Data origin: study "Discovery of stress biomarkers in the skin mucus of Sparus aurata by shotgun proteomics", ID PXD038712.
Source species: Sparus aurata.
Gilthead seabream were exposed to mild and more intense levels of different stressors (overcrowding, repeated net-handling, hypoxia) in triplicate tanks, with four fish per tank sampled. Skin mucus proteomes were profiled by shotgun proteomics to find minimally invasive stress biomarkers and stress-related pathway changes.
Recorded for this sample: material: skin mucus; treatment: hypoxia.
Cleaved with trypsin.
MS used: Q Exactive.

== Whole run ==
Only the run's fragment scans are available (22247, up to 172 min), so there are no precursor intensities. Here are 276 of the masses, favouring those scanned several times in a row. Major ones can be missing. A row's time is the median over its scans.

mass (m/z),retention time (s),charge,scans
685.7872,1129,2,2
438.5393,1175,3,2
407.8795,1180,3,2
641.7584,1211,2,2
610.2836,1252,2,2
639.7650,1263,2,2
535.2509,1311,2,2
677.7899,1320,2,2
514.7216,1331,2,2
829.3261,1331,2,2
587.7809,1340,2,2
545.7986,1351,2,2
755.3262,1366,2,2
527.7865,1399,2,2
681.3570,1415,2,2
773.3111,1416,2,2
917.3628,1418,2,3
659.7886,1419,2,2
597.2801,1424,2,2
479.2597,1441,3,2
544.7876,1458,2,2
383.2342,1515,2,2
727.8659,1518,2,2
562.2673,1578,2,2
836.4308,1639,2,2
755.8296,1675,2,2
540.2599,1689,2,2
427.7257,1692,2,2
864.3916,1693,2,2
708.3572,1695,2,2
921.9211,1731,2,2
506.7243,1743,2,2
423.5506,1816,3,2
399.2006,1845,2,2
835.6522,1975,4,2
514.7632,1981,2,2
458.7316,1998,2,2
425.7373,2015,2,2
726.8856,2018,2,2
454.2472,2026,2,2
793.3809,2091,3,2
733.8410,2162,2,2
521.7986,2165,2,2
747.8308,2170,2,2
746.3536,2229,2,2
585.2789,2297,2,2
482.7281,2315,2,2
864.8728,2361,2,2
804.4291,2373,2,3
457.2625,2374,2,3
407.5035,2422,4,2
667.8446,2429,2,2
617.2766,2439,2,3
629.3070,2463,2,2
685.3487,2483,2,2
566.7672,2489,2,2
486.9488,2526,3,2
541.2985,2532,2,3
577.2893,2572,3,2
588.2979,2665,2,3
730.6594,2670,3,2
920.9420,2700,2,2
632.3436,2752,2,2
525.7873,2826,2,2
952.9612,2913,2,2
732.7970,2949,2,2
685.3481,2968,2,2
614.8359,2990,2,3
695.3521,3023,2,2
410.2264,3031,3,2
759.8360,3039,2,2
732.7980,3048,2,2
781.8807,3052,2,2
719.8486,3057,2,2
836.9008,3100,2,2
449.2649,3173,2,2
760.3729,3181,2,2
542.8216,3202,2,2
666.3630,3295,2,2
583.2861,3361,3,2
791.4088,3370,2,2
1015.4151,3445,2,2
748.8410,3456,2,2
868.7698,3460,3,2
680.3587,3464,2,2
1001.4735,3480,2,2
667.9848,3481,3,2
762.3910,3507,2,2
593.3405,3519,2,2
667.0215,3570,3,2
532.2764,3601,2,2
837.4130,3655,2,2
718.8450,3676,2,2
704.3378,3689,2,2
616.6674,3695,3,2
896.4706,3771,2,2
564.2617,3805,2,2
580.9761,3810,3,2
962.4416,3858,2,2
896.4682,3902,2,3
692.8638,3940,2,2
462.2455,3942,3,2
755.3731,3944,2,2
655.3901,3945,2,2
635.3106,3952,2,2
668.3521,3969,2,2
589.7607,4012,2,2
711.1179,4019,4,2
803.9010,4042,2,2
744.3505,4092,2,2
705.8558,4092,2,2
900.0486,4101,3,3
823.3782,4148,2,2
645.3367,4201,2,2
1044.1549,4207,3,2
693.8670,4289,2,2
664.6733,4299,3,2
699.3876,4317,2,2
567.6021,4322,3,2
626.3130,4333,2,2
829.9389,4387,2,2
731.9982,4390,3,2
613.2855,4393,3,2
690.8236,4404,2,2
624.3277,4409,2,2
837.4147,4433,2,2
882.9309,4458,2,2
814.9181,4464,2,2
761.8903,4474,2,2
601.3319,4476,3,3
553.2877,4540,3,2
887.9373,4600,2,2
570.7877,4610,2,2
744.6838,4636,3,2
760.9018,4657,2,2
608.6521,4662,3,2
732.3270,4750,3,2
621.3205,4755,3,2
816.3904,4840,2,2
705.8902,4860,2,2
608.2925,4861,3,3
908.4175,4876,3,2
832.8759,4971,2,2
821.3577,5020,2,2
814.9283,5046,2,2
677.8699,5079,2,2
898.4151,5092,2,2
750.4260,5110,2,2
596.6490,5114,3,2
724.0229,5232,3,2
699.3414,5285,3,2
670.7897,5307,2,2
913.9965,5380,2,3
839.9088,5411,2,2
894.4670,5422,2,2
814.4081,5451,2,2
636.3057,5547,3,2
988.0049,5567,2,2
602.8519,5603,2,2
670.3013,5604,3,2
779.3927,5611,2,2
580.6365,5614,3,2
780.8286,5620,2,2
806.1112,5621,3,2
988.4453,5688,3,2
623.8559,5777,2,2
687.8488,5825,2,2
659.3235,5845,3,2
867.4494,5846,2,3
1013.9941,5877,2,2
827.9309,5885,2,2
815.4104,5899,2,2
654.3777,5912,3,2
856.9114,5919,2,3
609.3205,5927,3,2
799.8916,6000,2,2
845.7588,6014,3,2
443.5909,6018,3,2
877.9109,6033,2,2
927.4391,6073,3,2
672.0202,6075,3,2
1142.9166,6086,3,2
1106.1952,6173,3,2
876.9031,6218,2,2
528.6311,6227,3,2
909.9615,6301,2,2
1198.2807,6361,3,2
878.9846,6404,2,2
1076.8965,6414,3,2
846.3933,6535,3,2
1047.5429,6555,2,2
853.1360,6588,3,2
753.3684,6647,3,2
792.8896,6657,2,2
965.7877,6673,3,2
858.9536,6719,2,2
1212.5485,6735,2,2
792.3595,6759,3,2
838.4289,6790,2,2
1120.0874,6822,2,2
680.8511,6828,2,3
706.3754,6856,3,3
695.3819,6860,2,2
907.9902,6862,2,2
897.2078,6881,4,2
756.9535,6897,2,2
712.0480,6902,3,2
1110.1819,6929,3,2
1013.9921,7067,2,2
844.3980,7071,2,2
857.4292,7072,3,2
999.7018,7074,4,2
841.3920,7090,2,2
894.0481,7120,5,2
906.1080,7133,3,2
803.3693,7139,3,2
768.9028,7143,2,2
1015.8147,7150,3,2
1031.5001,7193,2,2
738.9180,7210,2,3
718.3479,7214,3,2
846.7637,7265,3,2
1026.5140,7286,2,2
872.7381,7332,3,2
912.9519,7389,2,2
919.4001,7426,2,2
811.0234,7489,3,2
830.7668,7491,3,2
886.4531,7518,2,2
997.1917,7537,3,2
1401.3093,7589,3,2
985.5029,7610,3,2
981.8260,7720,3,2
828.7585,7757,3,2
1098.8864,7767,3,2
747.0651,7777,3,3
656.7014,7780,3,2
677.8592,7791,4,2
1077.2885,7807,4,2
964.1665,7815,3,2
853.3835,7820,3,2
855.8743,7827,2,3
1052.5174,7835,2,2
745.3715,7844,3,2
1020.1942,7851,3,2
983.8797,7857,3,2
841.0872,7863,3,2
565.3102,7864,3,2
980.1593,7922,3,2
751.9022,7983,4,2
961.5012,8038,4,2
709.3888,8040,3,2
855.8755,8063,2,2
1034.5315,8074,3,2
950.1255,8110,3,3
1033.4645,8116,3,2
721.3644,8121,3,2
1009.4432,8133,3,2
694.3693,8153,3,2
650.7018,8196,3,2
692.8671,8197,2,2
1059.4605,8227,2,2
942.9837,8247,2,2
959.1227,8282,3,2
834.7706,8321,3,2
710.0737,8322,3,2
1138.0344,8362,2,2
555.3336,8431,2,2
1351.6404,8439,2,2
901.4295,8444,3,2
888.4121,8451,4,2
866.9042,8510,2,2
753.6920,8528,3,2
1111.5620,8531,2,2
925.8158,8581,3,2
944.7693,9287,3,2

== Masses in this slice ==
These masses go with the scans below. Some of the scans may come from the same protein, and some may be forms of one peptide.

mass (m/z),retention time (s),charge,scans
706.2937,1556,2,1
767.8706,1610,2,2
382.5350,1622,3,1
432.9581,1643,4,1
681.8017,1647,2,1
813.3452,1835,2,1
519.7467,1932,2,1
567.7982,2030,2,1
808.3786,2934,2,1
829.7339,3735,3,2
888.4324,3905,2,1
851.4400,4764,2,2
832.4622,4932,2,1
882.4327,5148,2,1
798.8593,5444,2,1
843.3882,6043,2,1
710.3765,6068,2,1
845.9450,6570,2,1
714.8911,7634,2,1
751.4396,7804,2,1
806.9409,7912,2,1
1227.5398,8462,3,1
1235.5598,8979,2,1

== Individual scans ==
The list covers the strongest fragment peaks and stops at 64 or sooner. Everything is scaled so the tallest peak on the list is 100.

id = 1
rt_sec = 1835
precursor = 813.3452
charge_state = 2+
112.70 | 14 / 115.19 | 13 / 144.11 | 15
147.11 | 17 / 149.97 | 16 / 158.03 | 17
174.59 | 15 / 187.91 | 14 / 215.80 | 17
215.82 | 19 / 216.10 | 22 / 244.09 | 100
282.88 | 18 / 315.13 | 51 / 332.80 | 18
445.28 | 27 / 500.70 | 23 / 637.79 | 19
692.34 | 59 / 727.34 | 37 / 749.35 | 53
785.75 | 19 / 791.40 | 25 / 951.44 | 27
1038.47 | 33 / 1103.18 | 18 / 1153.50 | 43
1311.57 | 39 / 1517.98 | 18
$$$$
Labelled peaks: 147.11 is y1, 216.10 is a2, 244.09 is b2, 315.13 is b3, 445.28 is y4, 692.34 is y6, 791.40 is y7, 951.44 is y8, 1038.47 is y9, 1153.50 is y10, 1311.57 is y12
Call: NEASADSC(cam)VSC(cam)NALK, 0.99
From: E3 SUMO-protein ligase RanBP2 (RANBP2, A0A671X3V7)

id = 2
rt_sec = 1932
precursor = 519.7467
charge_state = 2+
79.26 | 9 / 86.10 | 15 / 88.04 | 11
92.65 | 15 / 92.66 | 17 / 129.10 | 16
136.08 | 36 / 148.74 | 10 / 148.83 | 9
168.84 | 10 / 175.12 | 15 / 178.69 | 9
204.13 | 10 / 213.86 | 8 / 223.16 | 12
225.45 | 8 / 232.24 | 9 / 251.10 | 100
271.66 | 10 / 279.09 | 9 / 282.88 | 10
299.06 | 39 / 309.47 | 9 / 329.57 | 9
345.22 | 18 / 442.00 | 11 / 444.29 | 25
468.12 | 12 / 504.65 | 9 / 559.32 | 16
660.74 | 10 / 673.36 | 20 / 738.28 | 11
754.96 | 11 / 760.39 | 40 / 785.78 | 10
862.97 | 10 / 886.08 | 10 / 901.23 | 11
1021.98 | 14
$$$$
Labelled peaks: 88.04 is a1, 136.08 is immonium Y, 175.12 is y1, 251.10 is a2, 279.09 is b2, 345.22 is y3, 444.29 is y4, 559.32 is y5, 673.36 is y6, 760.39 is y7
Call: DYSNDVVAR, 0.99
From: Lysozyme g (lys, B2RFG5)

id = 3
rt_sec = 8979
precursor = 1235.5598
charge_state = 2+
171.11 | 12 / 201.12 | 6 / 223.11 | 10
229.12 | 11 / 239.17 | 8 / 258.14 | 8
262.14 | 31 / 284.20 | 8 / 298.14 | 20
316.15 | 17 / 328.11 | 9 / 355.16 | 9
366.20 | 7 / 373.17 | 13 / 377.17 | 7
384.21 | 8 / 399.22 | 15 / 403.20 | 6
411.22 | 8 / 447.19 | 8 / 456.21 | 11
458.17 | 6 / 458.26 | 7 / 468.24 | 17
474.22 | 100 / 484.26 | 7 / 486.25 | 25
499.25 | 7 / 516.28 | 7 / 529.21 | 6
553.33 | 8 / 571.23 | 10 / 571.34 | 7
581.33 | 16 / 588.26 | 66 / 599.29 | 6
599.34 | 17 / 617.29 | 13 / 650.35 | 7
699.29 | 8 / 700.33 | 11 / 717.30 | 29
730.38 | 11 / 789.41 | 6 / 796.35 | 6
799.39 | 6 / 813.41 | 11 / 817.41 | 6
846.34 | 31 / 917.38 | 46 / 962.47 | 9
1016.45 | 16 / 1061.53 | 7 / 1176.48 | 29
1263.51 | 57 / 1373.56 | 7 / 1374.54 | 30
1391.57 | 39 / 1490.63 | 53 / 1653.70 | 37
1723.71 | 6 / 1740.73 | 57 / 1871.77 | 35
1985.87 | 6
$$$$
Labelled peaks: 171.11 is b2, 201.12 is SL internal, 229.12 is ID internal, 262.14 is y2, 284.20 is b3, 298.14 is IDS-H2O internal, 316.15 is IDS internal, 328.11 is PDD internal, 377.17 is y3, 399.22 is b4, 447.19 is DSLM internal, 456.21 is y4-H2O, 458.26 is a5, 468.24 is b5-H2O, 474.22 is y4, 486.25 is b5, 571.23 is y5-NH3, 571.34 is a6, 581.33 is b6-H2O, 588.26 is y5, 599.34 is b6, 699.29 is y6-H2O, 717.30 is y6, 730.38 is b7, 789.41 is a8, 799.39 is b8-H2O, 817.41 is b8, 846.34 is y7, 917.38 is y8, 962.47 is b9-H2O, 1016.45 is y9, 1061.53 is b10-H2O, 1176.48 is y10, 1263.51 is y11, 1373.56 is y12-H2O, 1374.54 is y12-NH3, 1391.57 is y12, 1490.63 is y13, 1653.70 is y14, 1723.71 is y15-NH3, 1740.73 is y15, 1871.77 is y16
Call: GLIDSLMSYVQSC(cam)VAEENPDDK, 0.99
From: Plakophilin 1 (PKP1, A0A671YI06)

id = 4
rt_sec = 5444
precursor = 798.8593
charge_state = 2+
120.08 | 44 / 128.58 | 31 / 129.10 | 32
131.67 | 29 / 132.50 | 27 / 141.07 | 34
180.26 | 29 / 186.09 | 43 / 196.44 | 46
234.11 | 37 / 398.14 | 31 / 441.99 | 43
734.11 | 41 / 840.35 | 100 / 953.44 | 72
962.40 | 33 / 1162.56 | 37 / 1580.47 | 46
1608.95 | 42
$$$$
Labelled peaks: 120.08 is immonium F, 129.10 is y1-H2O, 186.09 is b2, 840.35 is y7, 953.44 is y8
Call: ANANC(cam)LLMNFGDEK, 0.60
From: Galactose-specific lectin nattectin-like (LOC115589123, A0A671TNX0), if the peptide is right

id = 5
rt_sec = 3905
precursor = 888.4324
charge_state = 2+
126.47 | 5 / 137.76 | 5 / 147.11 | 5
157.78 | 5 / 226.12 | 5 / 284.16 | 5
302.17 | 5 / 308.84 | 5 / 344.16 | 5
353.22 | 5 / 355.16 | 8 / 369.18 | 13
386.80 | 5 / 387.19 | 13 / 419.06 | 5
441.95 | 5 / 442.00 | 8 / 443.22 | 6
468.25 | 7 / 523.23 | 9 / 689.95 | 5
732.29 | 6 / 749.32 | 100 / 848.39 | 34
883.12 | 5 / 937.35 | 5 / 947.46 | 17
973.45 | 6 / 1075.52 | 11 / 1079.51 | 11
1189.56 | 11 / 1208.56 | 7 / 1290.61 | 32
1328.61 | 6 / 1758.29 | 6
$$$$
Labelled peaks: 284.16 is TVT-H2O internal, 302.17 is TVT internal, 344.16 is TNQ internal, 369.18 is b4-H2O, 387.19 is b4, 443.22 is VTNQ internal, 468.25 is b5-H2O, 523.23 is y4, 732.29 is y6-NH3, 749.32 is y6, 848.39 is y7, 947.46 is y8, 1075.52 is y9, 1189.56 is y10, 1290.61 is y11
Call: DGITVTNQVVPESC(cam)TR, 0.99
From: peptidylprolyl isomerase (FKBP9, A0A671TH76)

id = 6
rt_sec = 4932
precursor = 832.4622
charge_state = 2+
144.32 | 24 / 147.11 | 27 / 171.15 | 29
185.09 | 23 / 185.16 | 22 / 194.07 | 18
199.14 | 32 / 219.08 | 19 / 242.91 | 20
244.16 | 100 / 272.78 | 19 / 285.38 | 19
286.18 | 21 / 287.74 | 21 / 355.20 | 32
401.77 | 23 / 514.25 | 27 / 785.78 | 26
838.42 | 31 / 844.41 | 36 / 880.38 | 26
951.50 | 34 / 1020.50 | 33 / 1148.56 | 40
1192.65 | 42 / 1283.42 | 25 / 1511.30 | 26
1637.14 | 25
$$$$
Labelled peaks: 147.11 is y1, 171.15 is a2, 199.14 is b2, 286.18 is b3, 355.20 is b4-H2O, 838.42 is y7, 951.50 is y8, 1192.65 is y10
Call: VVSSVLQLGNMNFKK, 0.90
From: Myosin-9 (MYH9, A0A671YF98)

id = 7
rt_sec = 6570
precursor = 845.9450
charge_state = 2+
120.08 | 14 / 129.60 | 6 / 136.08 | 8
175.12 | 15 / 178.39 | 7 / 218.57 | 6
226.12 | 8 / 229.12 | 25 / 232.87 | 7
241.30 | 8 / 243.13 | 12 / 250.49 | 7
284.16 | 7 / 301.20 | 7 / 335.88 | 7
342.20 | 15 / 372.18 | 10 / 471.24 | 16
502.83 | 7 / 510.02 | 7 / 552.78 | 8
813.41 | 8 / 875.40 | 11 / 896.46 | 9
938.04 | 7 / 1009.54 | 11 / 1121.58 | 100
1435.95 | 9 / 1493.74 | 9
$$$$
Labelled peaks: 120.08 is immonium F, 175.12 is y1, 226.12 is PQ internal, 229.12 is b2, 243.13 is EI internal, 342.20 is b3, 372.18 is EIE internal, 471.24 is b4, 552.78 is y9-NH3^2+, 1121.58 is y9
Call: VEIEVPQTC(cam)SFIIR, 0.90
From: Vitellogenin domain-containing protein (apobb.1, A0A671W882)

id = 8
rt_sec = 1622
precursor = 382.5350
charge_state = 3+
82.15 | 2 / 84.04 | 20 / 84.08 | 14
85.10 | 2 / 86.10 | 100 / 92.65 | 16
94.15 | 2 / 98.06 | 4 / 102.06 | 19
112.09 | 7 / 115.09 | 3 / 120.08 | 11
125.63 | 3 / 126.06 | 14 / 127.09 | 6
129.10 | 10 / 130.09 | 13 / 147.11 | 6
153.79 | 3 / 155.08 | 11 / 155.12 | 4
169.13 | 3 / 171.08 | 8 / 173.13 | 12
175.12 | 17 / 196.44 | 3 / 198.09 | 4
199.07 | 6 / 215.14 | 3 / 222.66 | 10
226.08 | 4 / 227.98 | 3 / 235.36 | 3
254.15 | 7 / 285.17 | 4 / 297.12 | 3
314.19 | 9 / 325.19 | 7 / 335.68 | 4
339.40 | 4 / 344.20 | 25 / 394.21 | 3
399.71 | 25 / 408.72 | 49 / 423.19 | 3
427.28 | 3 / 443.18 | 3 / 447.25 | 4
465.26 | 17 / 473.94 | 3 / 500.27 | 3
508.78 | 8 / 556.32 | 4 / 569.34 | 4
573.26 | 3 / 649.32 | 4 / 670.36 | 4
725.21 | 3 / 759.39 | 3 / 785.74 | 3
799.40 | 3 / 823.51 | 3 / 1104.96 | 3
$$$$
Labelled peaks: 84.04 is immonium E-H2O, 86.10 is immonium L/I, 102.06 is a1, 112.09 is immonium R-NH3, 175.12 is y1, 199.07 is b2-H2O, 222.66 is y3^2+, 314.19 is y2-NH3, 335.68 is y5-NH3^2+, 344.20 is y5^2+, 399.71 is y6-H2O^2+, 408.72 is y6^2+, 427.28 is y3-NH3, 465.26 is y7^2+, 508.78 is y8^2+, 556.32 is y4-NH3, 670.36 is y5-NH3, 799.40 is y6-NH3
Call: ESIENEIRR, 0.99
From: Transitional endoplasmic reticulum ATPase (VCP, A0A671VWG5)

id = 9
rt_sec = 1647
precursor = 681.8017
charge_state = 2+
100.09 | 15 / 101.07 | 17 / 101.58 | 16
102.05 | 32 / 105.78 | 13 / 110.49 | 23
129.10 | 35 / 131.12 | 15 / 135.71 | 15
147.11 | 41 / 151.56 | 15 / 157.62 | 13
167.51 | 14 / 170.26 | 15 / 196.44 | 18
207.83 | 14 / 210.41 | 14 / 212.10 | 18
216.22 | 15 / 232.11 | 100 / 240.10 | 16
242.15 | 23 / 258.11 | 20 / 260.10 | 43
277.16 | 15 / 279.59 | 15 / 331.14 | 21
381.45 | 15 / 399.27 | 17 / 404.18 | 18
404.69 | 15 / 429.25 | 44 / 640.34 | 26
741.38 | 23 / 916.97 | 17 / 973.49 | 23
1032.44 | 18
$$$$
Labelled peaks: 129.10 is y1-H2O, 147.11 is y1, 232.11 is a2, 260.10 is b2, 331.14 is b3, 429.25 is y4, 640.34 is y6, 741.38 is y7
Call: C(cam)VAC(cam)MTPNPNAK, 0.99
From: E3 SUMO-protein ligase RanBP2 (RANBP2, A0A671X3V7)

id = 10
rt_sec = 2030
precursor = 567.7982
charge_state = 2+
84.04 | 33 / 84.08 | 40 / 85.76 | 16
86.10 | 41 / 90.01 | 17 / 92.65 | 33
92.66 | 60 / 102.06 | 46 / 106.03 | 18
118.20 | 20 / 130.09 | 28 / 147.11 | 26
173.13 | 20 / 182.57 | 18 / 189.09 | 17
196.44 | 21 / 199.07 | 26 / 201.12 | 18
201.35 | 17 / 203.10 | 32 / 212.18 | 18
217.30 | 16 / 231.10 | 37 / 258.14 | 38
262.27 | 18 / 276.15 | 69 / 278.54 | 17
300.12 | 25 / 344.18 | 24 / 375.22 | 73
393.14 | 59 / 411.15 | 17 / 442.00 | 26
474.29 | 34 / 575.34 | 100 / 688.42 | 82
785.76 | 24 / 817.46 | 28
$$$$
Labelled peaks: no ion series assigned
Call: unassigned

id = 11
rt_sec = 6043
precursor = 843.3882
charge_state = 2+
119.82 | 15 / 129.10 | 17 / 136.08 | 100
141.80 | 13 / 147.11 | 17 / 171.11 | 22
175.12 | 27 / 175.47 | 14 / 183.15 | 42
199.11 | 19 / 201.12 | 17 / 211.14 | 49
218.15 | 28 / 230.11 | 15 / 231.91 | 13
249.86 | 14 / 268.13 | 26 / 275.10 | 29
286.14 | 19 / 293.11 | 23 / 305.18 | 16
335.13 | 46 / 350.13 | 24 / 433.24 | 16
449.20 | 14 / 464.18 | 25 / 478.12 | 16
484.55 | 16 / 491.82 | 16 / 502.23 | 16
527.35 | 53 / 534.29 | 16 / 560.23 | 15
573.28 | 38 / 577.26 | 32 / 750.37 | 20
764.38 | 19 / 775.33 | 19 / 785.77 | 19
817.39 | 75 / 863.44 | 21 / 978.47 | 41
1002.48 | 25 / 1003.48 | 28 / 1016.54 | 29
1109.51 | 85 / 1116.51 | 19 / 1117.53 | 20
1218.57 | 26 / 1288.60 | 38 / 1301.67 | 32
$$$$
Labelled peaks: 129.10 is y1-H2O, 136.08 is immonium Y, 147.11 is y1, 201.12 is y2-NH3, 218.15 is y2, 230.11 is TGA internal, 275.10 is b2-H2O, 293.11 is b2, 305.18 is y3, 335.13 is YGN internal, 350.13 is b3, 433.24 is y5, 464.18 is b4, 534.29 is y6, 560.23 is b5-NH3, 577.26 is b5, 764.38 is y8, 863.44 is y9, 978.47 is y10, 1109.51 is y11
Call: (ac)-SYGNIMDVETTGASAK, 0.99
From: a variant or close relative of Lysozyme g (lys, B2RFG5)
Apparently also in the isolation window: SVPIATNGQPFPWDR (2+), giving 175.12 is y1, 573.28 is y4, 817.39 is y6, 1002.48 is y8, 1116.51 is y9, 1288.60 is y11

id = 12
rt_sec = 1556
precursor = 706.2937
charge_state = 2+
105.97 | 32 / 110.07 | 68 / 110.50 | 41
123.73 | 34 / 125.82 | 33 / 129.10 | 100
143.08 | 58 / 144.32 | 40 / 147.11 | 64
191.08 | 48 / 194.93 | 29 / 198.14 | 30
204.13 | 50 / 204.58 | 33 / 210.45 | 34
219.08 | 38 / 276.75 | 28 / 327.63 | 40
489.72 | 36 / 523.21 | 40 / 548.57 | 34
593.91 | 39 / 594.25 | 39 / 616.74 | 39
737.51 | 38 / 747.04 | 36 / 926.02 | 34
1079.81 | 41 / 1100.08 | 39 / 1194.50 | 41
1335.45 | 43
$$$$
Labelled peaks: 129.10 is y1-H2O, 147.11 is y1, 191.08 is a2, 219.08 is b2, 523.21 is y4, 594.25 is y5
Call: SMLNEDQASC(cam)EK, 0.90
From: Protein phosphatase, Mg2+/Mn2+ dependent, 1J (ppm1j, A0A671YT47)

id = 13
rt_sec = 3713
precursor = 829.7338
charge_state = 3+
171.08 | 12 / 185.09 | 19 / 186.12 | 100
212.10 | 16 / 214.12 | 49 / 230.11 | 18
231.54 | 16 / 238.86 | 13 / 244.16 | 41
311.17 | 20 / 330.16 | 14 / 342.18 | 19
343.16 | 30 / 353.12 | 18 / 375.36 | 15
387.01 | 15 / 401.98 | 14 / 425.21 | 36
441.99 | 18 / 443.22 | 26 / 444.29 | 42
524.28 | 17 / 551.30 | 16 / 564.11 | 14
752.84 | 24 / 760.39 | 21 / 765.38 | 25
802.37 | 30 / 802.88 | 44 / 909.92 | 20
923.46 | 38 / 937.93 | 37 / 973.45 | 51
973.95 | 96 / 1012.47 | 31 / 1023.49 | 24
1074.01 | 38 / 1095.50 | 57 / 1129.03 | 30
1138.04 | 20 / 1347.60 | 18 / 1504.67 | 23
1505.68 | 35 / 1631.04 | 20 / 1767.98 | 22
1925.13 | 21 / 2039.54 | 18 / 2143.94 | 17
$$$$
Labelled peaks: 186.12 is a2, 212.10 is QT-H2O internal, 214.12 is b2, 230.11 is QT internal, 342.18 is b3, 343.16 is AGVD internal, 425.21 is b4-H2O, 443.22 is b4, 444.29 is y4, 524.28 is b5-H2O, 752.84 is y14^2+, 760.39 is y7, 802.37 is y15^2+, 802.88 is y15^2+ M+1, 923.46 is y8, 937.93 is y18^2+, 973.45 is y19^2+, 973.95 is y19^2+ M+1, 1095.50 is y10, 1129.03 is y22-NH3^2+, 1504.67 is y14, 1505.68 is y14 M+1
Call: NVQTVAGVDVGTNHGDYSNDVVAR, 0.90
From: Lysozyme g (lys, B2RFG5)

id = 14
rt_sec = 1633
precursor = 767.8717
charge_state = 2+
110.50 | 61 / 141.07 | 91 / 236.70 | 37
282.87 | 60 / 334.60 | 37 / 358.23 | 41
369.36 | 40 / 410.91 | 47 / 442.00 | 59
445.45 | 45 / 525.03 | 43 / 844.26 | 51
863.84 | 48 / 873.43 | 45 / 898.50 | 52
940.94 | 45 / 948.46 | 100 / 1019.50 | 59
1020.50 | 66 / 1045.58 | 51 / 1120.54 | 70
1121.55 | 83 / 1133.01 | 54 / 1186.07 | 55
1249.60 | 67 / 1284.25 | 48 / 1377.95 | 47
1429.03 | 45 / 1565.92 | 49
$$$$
Labelled peaks: no ion series assigned
Call: no peptide assigned

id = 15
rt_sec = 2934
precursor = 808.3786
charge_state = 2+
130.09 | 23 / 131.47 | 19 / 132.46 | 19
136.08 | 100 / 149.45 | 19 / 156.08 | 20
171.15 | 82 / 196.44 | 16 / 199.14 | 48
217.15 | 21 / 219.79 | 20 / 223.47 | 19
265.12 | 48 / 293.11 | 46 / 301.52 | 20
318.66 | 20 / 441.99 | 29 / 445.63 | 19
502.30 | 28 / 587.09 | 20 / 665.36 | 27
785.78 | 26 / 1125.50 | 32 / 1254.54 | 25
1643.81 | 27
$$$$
Labelled peaks: 130.09 is y1-NH3, 136.08 is immonium Y, 171.15 is a2, 199.14 is b2, 265.12 is YE-CO internal, 293.11 is YE internal, 502.30 is y4, 665.36 is y5, 1125.50 is y9, 1254.54 is y10
Call: VVYEEDSEYQNIK, 0.90
From: Spermine synthase (SMS, A0A671TST9)

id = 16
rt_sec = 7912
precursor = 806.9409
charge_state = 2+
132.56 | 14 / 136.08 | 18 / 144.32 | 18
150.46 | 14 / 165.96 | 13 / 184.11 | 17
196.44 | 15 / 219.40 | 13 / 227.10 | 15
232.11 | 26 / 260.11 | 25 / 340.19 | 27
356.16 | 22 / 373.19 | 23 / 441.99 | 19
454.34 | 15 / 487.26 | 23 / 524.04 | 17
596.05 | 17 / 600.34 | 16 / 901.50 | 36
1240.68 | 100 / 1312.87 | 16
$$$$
Labelled peaks: 227.10 is PE internal, 232.11 is a2, 260.11 is b2, 340.19 is LPE internal, 356.16 is b3-NH3, 373.19 is b3, 487.26 is y4, 600.34 is y5, 901.50 is y8, 1240.68 is y11
Call: QMLPELTSLLTNPR, 0.90
From: Plakophilin 1 (PKP1, A0A671YI06)

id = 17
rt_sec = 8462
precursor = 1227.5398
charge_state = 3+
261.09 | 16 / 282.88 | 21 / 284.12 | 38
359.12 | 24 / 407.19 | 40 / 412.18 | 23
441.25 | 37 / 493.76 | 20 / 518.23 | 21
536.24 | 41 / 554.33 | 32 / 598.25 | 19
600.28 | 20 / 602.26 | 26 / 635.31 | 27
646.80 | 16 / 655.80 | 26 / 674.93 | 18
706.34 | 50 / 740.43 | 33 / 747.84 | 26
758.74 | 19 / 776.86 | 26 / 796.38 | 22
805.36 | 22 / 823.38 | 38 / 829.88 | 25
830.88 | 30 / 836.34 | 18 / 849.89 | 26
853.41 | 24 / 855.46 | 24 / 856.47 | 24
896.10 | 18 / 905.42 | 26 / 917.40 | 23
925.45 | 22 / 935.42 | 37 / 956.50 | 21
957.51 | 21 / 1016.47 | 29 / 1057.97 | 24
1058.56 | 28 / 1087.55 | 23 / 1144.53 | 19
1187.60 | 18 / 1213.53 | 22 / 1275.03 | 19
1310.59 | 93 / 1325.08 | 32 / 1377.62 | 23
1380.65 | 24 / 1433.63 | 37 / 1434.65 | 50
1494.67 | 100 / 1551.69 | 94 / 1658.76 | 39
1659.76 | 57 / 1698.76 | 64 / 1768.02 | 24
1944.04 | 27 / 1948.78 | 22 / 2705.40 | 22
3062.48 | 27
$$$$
Labelled peaks: 261.09 is EM internal, 407.19 is y3, 518.23 is y4-H2O, 536.24 is y4, 602.26 is b6-H2O, 635.31 is y5, 646.80 is y12-H2O^2+, 655.80 is y12^2+, 706.34 is y6, 747.84 is y14^2+, 836.34 is b8, 849.89 is y16^2+, 853.41 is y7, 917.40 is b9-H2O, 935.42 is b9, 1016.47 is b10-H2O, 1213.53 is y11, 1310.59 is y12, 1494.67 is y14, 1551.69 is y15, 1698.76 is y16
Call: TTGC(cam)SLSEVVDMDTDGNTVFGPSPSSDAFAVEMEK, 0.90
From: Vitellogenin domain-containing protein (apobb.1, A0A671W882)
Apparently also in the isolation window: GIQDDFPGVPTHLDAAVEC(cam)PQGEC(cam)MTDSVLFFK (3+), giving 441.25 is y3, 554.33 is y4, 740.43 is y6, 855.46 is y7, 956.50 is y8, 1087.55 is y9, 1433.63 is y12, 1658.76 is y14

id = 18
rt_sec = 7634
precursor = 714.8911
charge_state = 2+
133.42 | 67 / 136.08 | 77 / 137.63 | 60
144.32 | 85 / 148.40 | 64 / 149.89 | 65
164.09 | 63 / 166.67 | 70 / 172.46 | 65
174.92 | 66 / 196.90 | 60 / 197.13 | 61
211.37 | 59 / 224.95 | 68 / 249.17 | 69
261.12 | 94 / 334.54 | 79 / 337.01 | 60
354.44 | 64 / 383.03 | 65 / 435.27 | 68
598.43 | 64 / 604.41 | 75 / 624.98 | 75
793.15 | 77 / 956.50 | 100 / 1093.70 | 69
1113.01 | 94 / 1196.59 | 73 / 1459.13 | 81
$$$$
Labelled peaks: 136.08 is immonium Y, 261.12 is b2, 956.50 is y8
Call: YPVLGEYYALLK, 0.60
From: Glutathione S-transferase rho (LOC115578778, A0A671U4W1), if the peptide is right

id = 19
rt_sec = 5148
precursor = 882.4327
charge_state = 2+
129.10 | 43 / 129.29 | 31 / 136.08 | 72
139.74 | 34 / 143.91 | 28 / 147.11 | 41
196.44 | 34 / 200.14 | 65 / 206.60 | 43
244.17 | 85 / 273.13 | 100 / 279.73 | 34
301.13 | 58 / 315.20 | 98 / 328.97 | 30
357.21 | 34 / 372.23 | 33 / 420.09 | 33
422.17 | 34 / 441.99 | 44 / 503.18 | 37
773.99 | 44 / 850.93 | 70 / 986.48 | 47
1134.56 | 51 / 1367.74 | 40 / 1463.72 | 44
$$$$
Labelled peaks: 129.10 is y1-H2O, 136.08 is immonium Y, 147.11 is y1, 200.14 is y2-H2O, 273.13 is a2, 301.13 is b2, 315.20 is y3, 986.48 is b8-H2O, 1134.56 is y11, 1463.72 is y14
Call: HYTLDFNLSTAADPAK, 0.90
From: Spermine synthase (SMS, A0A671TST9)

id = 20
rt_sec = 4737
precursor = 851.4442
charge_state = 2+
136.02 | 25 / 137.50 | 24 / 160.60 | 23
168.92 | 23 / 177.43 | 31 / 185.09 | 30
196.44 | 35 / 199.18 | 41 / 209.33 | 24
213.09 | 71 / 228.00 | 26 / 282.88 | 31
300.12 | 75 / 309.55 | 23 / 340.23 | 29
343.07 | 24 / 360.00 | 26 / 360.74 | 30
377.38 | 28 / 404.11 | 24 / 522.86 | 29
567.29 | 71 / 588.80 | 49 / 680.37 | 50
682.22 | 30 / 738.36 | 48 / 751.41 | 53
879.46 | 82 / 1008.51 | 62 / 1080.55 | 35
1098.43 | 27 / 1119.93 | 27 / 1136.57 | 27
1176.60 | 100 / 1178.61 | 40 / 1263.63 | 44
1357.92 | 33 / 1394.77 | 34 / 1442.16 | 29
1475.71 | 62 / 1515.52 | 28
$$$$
Labelled peaks: 185.09 is SP internal, 199.18 is a2, 213.09 is PD internal, 300.12 is PDS internal, 567.29 is y4, 588.80 is y10^2+, 680.37 is y5, 738.36 is y13^2+, 751.41 is y6, 879.46 is y7, 1008.51 is y8, 1176.60 is y10, 1263.63 is y11, 1475.71 is y13
Call: LIPDSPAEQALTYQR, 0.99
From: Glutathione S-transferase rho (LOC115578778, A0A671U4W1)

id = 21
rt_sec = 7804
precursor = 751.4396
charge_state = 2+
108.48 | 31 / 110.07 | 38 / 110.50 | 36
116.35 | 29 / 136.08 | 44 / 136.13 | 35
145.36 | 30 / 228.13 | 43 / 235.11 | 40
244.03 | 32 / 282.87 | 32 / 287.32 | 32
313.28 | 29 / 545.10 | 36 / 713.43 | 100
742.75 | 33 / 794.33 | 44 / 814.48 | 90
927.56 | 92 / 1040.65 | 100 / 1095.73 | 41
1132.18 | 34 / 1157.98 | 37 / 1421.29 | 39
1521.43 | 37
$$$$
Labelled peaks: 136.08 is immonium Y, 228.13 is VQ internal, 235.11 is b2, 713.43 is y7, 814.48 is y8, 927.56 is y9, 1040.65 is y10
Call: YAVQLLTPASLLGR, 0.90
From: RuvB-like helicase (RUVBL1, A0A671W2D9)

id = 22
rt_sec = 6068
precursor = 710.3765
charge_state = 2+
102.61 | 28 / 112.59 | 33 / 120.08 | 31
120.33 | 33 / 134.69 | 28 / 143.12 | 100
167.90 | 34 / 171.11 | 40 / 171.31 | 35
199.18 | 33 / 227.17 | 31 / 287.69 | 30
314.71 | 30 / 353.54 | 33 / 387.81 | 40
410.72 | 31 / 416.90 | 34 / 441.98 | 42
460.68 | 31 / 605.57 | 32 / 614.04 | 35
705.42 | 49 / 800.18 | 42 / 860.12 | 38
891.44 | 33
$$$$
Labelled peaks: 120.08 is immonium F, 143.12 is a2, 171.11 is b2, 705.42 is y6
Call: GLSDDNLVFLAQK, 0.50
From: Signal transducer and activator of transcription (LOC115571114, A0A671V3S9), if the peptide is right

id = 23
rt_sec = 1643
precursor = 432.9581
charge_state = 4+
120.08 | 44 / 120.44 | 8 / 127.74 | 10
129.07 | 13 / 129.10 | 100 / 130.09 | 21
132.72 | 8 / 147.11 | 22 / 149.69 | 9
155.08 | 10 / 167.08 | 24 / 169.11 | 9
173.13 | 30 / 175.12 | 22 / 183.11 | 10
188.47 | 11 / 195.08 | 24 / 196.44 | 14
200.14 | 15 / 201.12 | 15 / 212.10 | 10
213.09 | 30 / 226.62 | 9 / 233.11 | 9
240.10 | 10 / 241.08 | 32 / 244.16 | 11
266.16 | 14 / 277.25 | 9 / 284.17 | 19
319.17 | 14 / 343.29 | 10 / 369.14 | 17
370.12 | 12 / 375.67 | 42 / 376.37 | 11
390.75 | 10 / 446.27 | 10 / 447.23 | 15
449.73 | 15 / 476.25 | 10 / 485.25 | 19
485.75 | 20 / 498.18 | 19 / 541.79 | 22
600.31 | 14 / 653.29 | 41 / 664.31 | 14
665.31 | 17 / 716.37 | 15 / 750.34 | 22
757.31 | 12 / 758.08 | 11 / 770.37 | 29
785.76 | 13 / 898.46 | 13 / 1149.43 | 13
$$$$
Labelled peaks: 129.10 is y1-H2O, 130.09 is y1-NH3, 147.11 is y1, 240.10 is b2-H2O, 241.08 is b2-NH3, 266.16 is y2-H2O, 284.17 is y2, 319.17 is y5-H2O^2+, 369.14 is b3-H2O, 370.12 is b3-NH3, 449.73 is y7^2+, 476.25 is y8-H2O^2+, 485.25 is y8^2+, 485.75 is y8^2+ M+1, 498.18 is b4-H2O, 541.79 is y9^2+, 770.37 is y6, 898.46 is y7
Call: QEEEMLAKDEELHK, 0.90
From: Myosin-9 (MYH9, A0A671YF98)

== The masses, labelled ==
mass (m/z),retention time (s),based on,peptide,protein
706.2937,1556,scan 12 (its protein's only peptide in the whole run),SMLNEDQASC(cam)EK,ppm1j (rests on one peptide)
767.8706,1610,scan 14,no label,-
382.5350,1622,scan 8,ESIENEIRR,VCP
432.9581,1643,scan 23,QEEEMLAKDEELHK,MYH9
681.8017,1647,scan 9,C(cam)VAC(cam)MTPNPNAK,RANBP2
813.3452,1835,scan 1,NEASADSC(cam)VSC(cam)NALK,RANBP2
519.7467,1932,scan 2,DYSNDVVAR,lys
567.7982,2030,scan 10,no label,-
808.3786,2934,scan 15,VVYEEDSEYQNIK,SMS
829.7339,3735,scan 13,NVQTVAGVDVGTNHGDYSNDVVAR,lys
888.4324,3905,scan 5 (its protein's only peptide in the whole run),DGITVTNQVVPESC(cam)TR,FKBP9 (rests on one peptide)
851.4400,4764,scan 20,LIPDSPAEQALTYQR,Glutathione S-transferase rho (A0A671U4W1)
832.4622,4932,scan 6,VVSSVLQLGNMNFKK,MYH9
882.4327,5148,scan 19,HYTLDFNLSTAADPAK,SMS
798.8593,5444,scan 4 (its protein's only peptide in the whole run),ANANC(cam)LLMNFGDEK (uncertain),"Galactose-specific lectin nattectin-like (A0A671TNX0), if the peptide is right (rests on one peptide)"
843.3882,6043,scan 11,(ac)-SYGNIMDVETTGASAK,a variant or close relative of lys
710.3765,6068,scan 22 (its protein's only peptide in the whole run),GLSDDNLVFLAQK (uncertain),"Signal transducer and activator of transcription (A0A671V3S9), if the peptide is right (rests on one peptide)"
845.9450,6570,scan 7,VEIEVPQTC(cam)SFIIR,apobb.1
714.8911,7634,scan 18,YPVLGEYYALLK (uncertain),"Glutathione S-transferase rho (A0A671U4W1), if the peptide is right"
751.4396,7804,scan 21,YAVQLLTPASLLGR,RUVBL1
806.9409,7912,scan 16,QMLPELTSLLTNPR,PKP1
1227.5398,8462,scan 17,TTGC(cam)SLSEVVDMDTDGNTVFGPSPSSDAFAVEMEK,apobb.1
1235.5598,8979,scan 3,GLIDSLMSYVQSC(cam)VAEENPDDK,PKP1

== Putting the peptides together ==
- Scans 1 and 9: 2 peptides of E3 SUMO-protein ligase RanBP2 (RANBP2, A0A671X3V7). These scans cover residues 1500-1514 and 1662-1673 of its 3092 residues.
- Scans 2, 11 and 13: 3 peptides of Lysozyme g (lys, B2RFG5) or of its close relatives.
- Scans 3 and 16: 2 peptides of Plakophilin 1 (PKP1, A0A671YI06). These scans cover residues 427-448 and 616-629 of its 727 residues.
- Scans 6 and 23: 2 peptides of Myosin-9 (MYH9, A0A671YF98). These scans cover residues 343-357 and 852-865 of its 1961 residues.
- Scans 7 and 17: 2 peptides of Vitellogenin domain-containing protein (apobb.1, A0A671W882). These scans cover residues 58-106 of its 3768 residues.
- Scans 15 and 19: 2 peptides of Spermine synthase (SMS, A0A671TST9). These scans cover residues 5-20 and 136-148 of its 360 residues.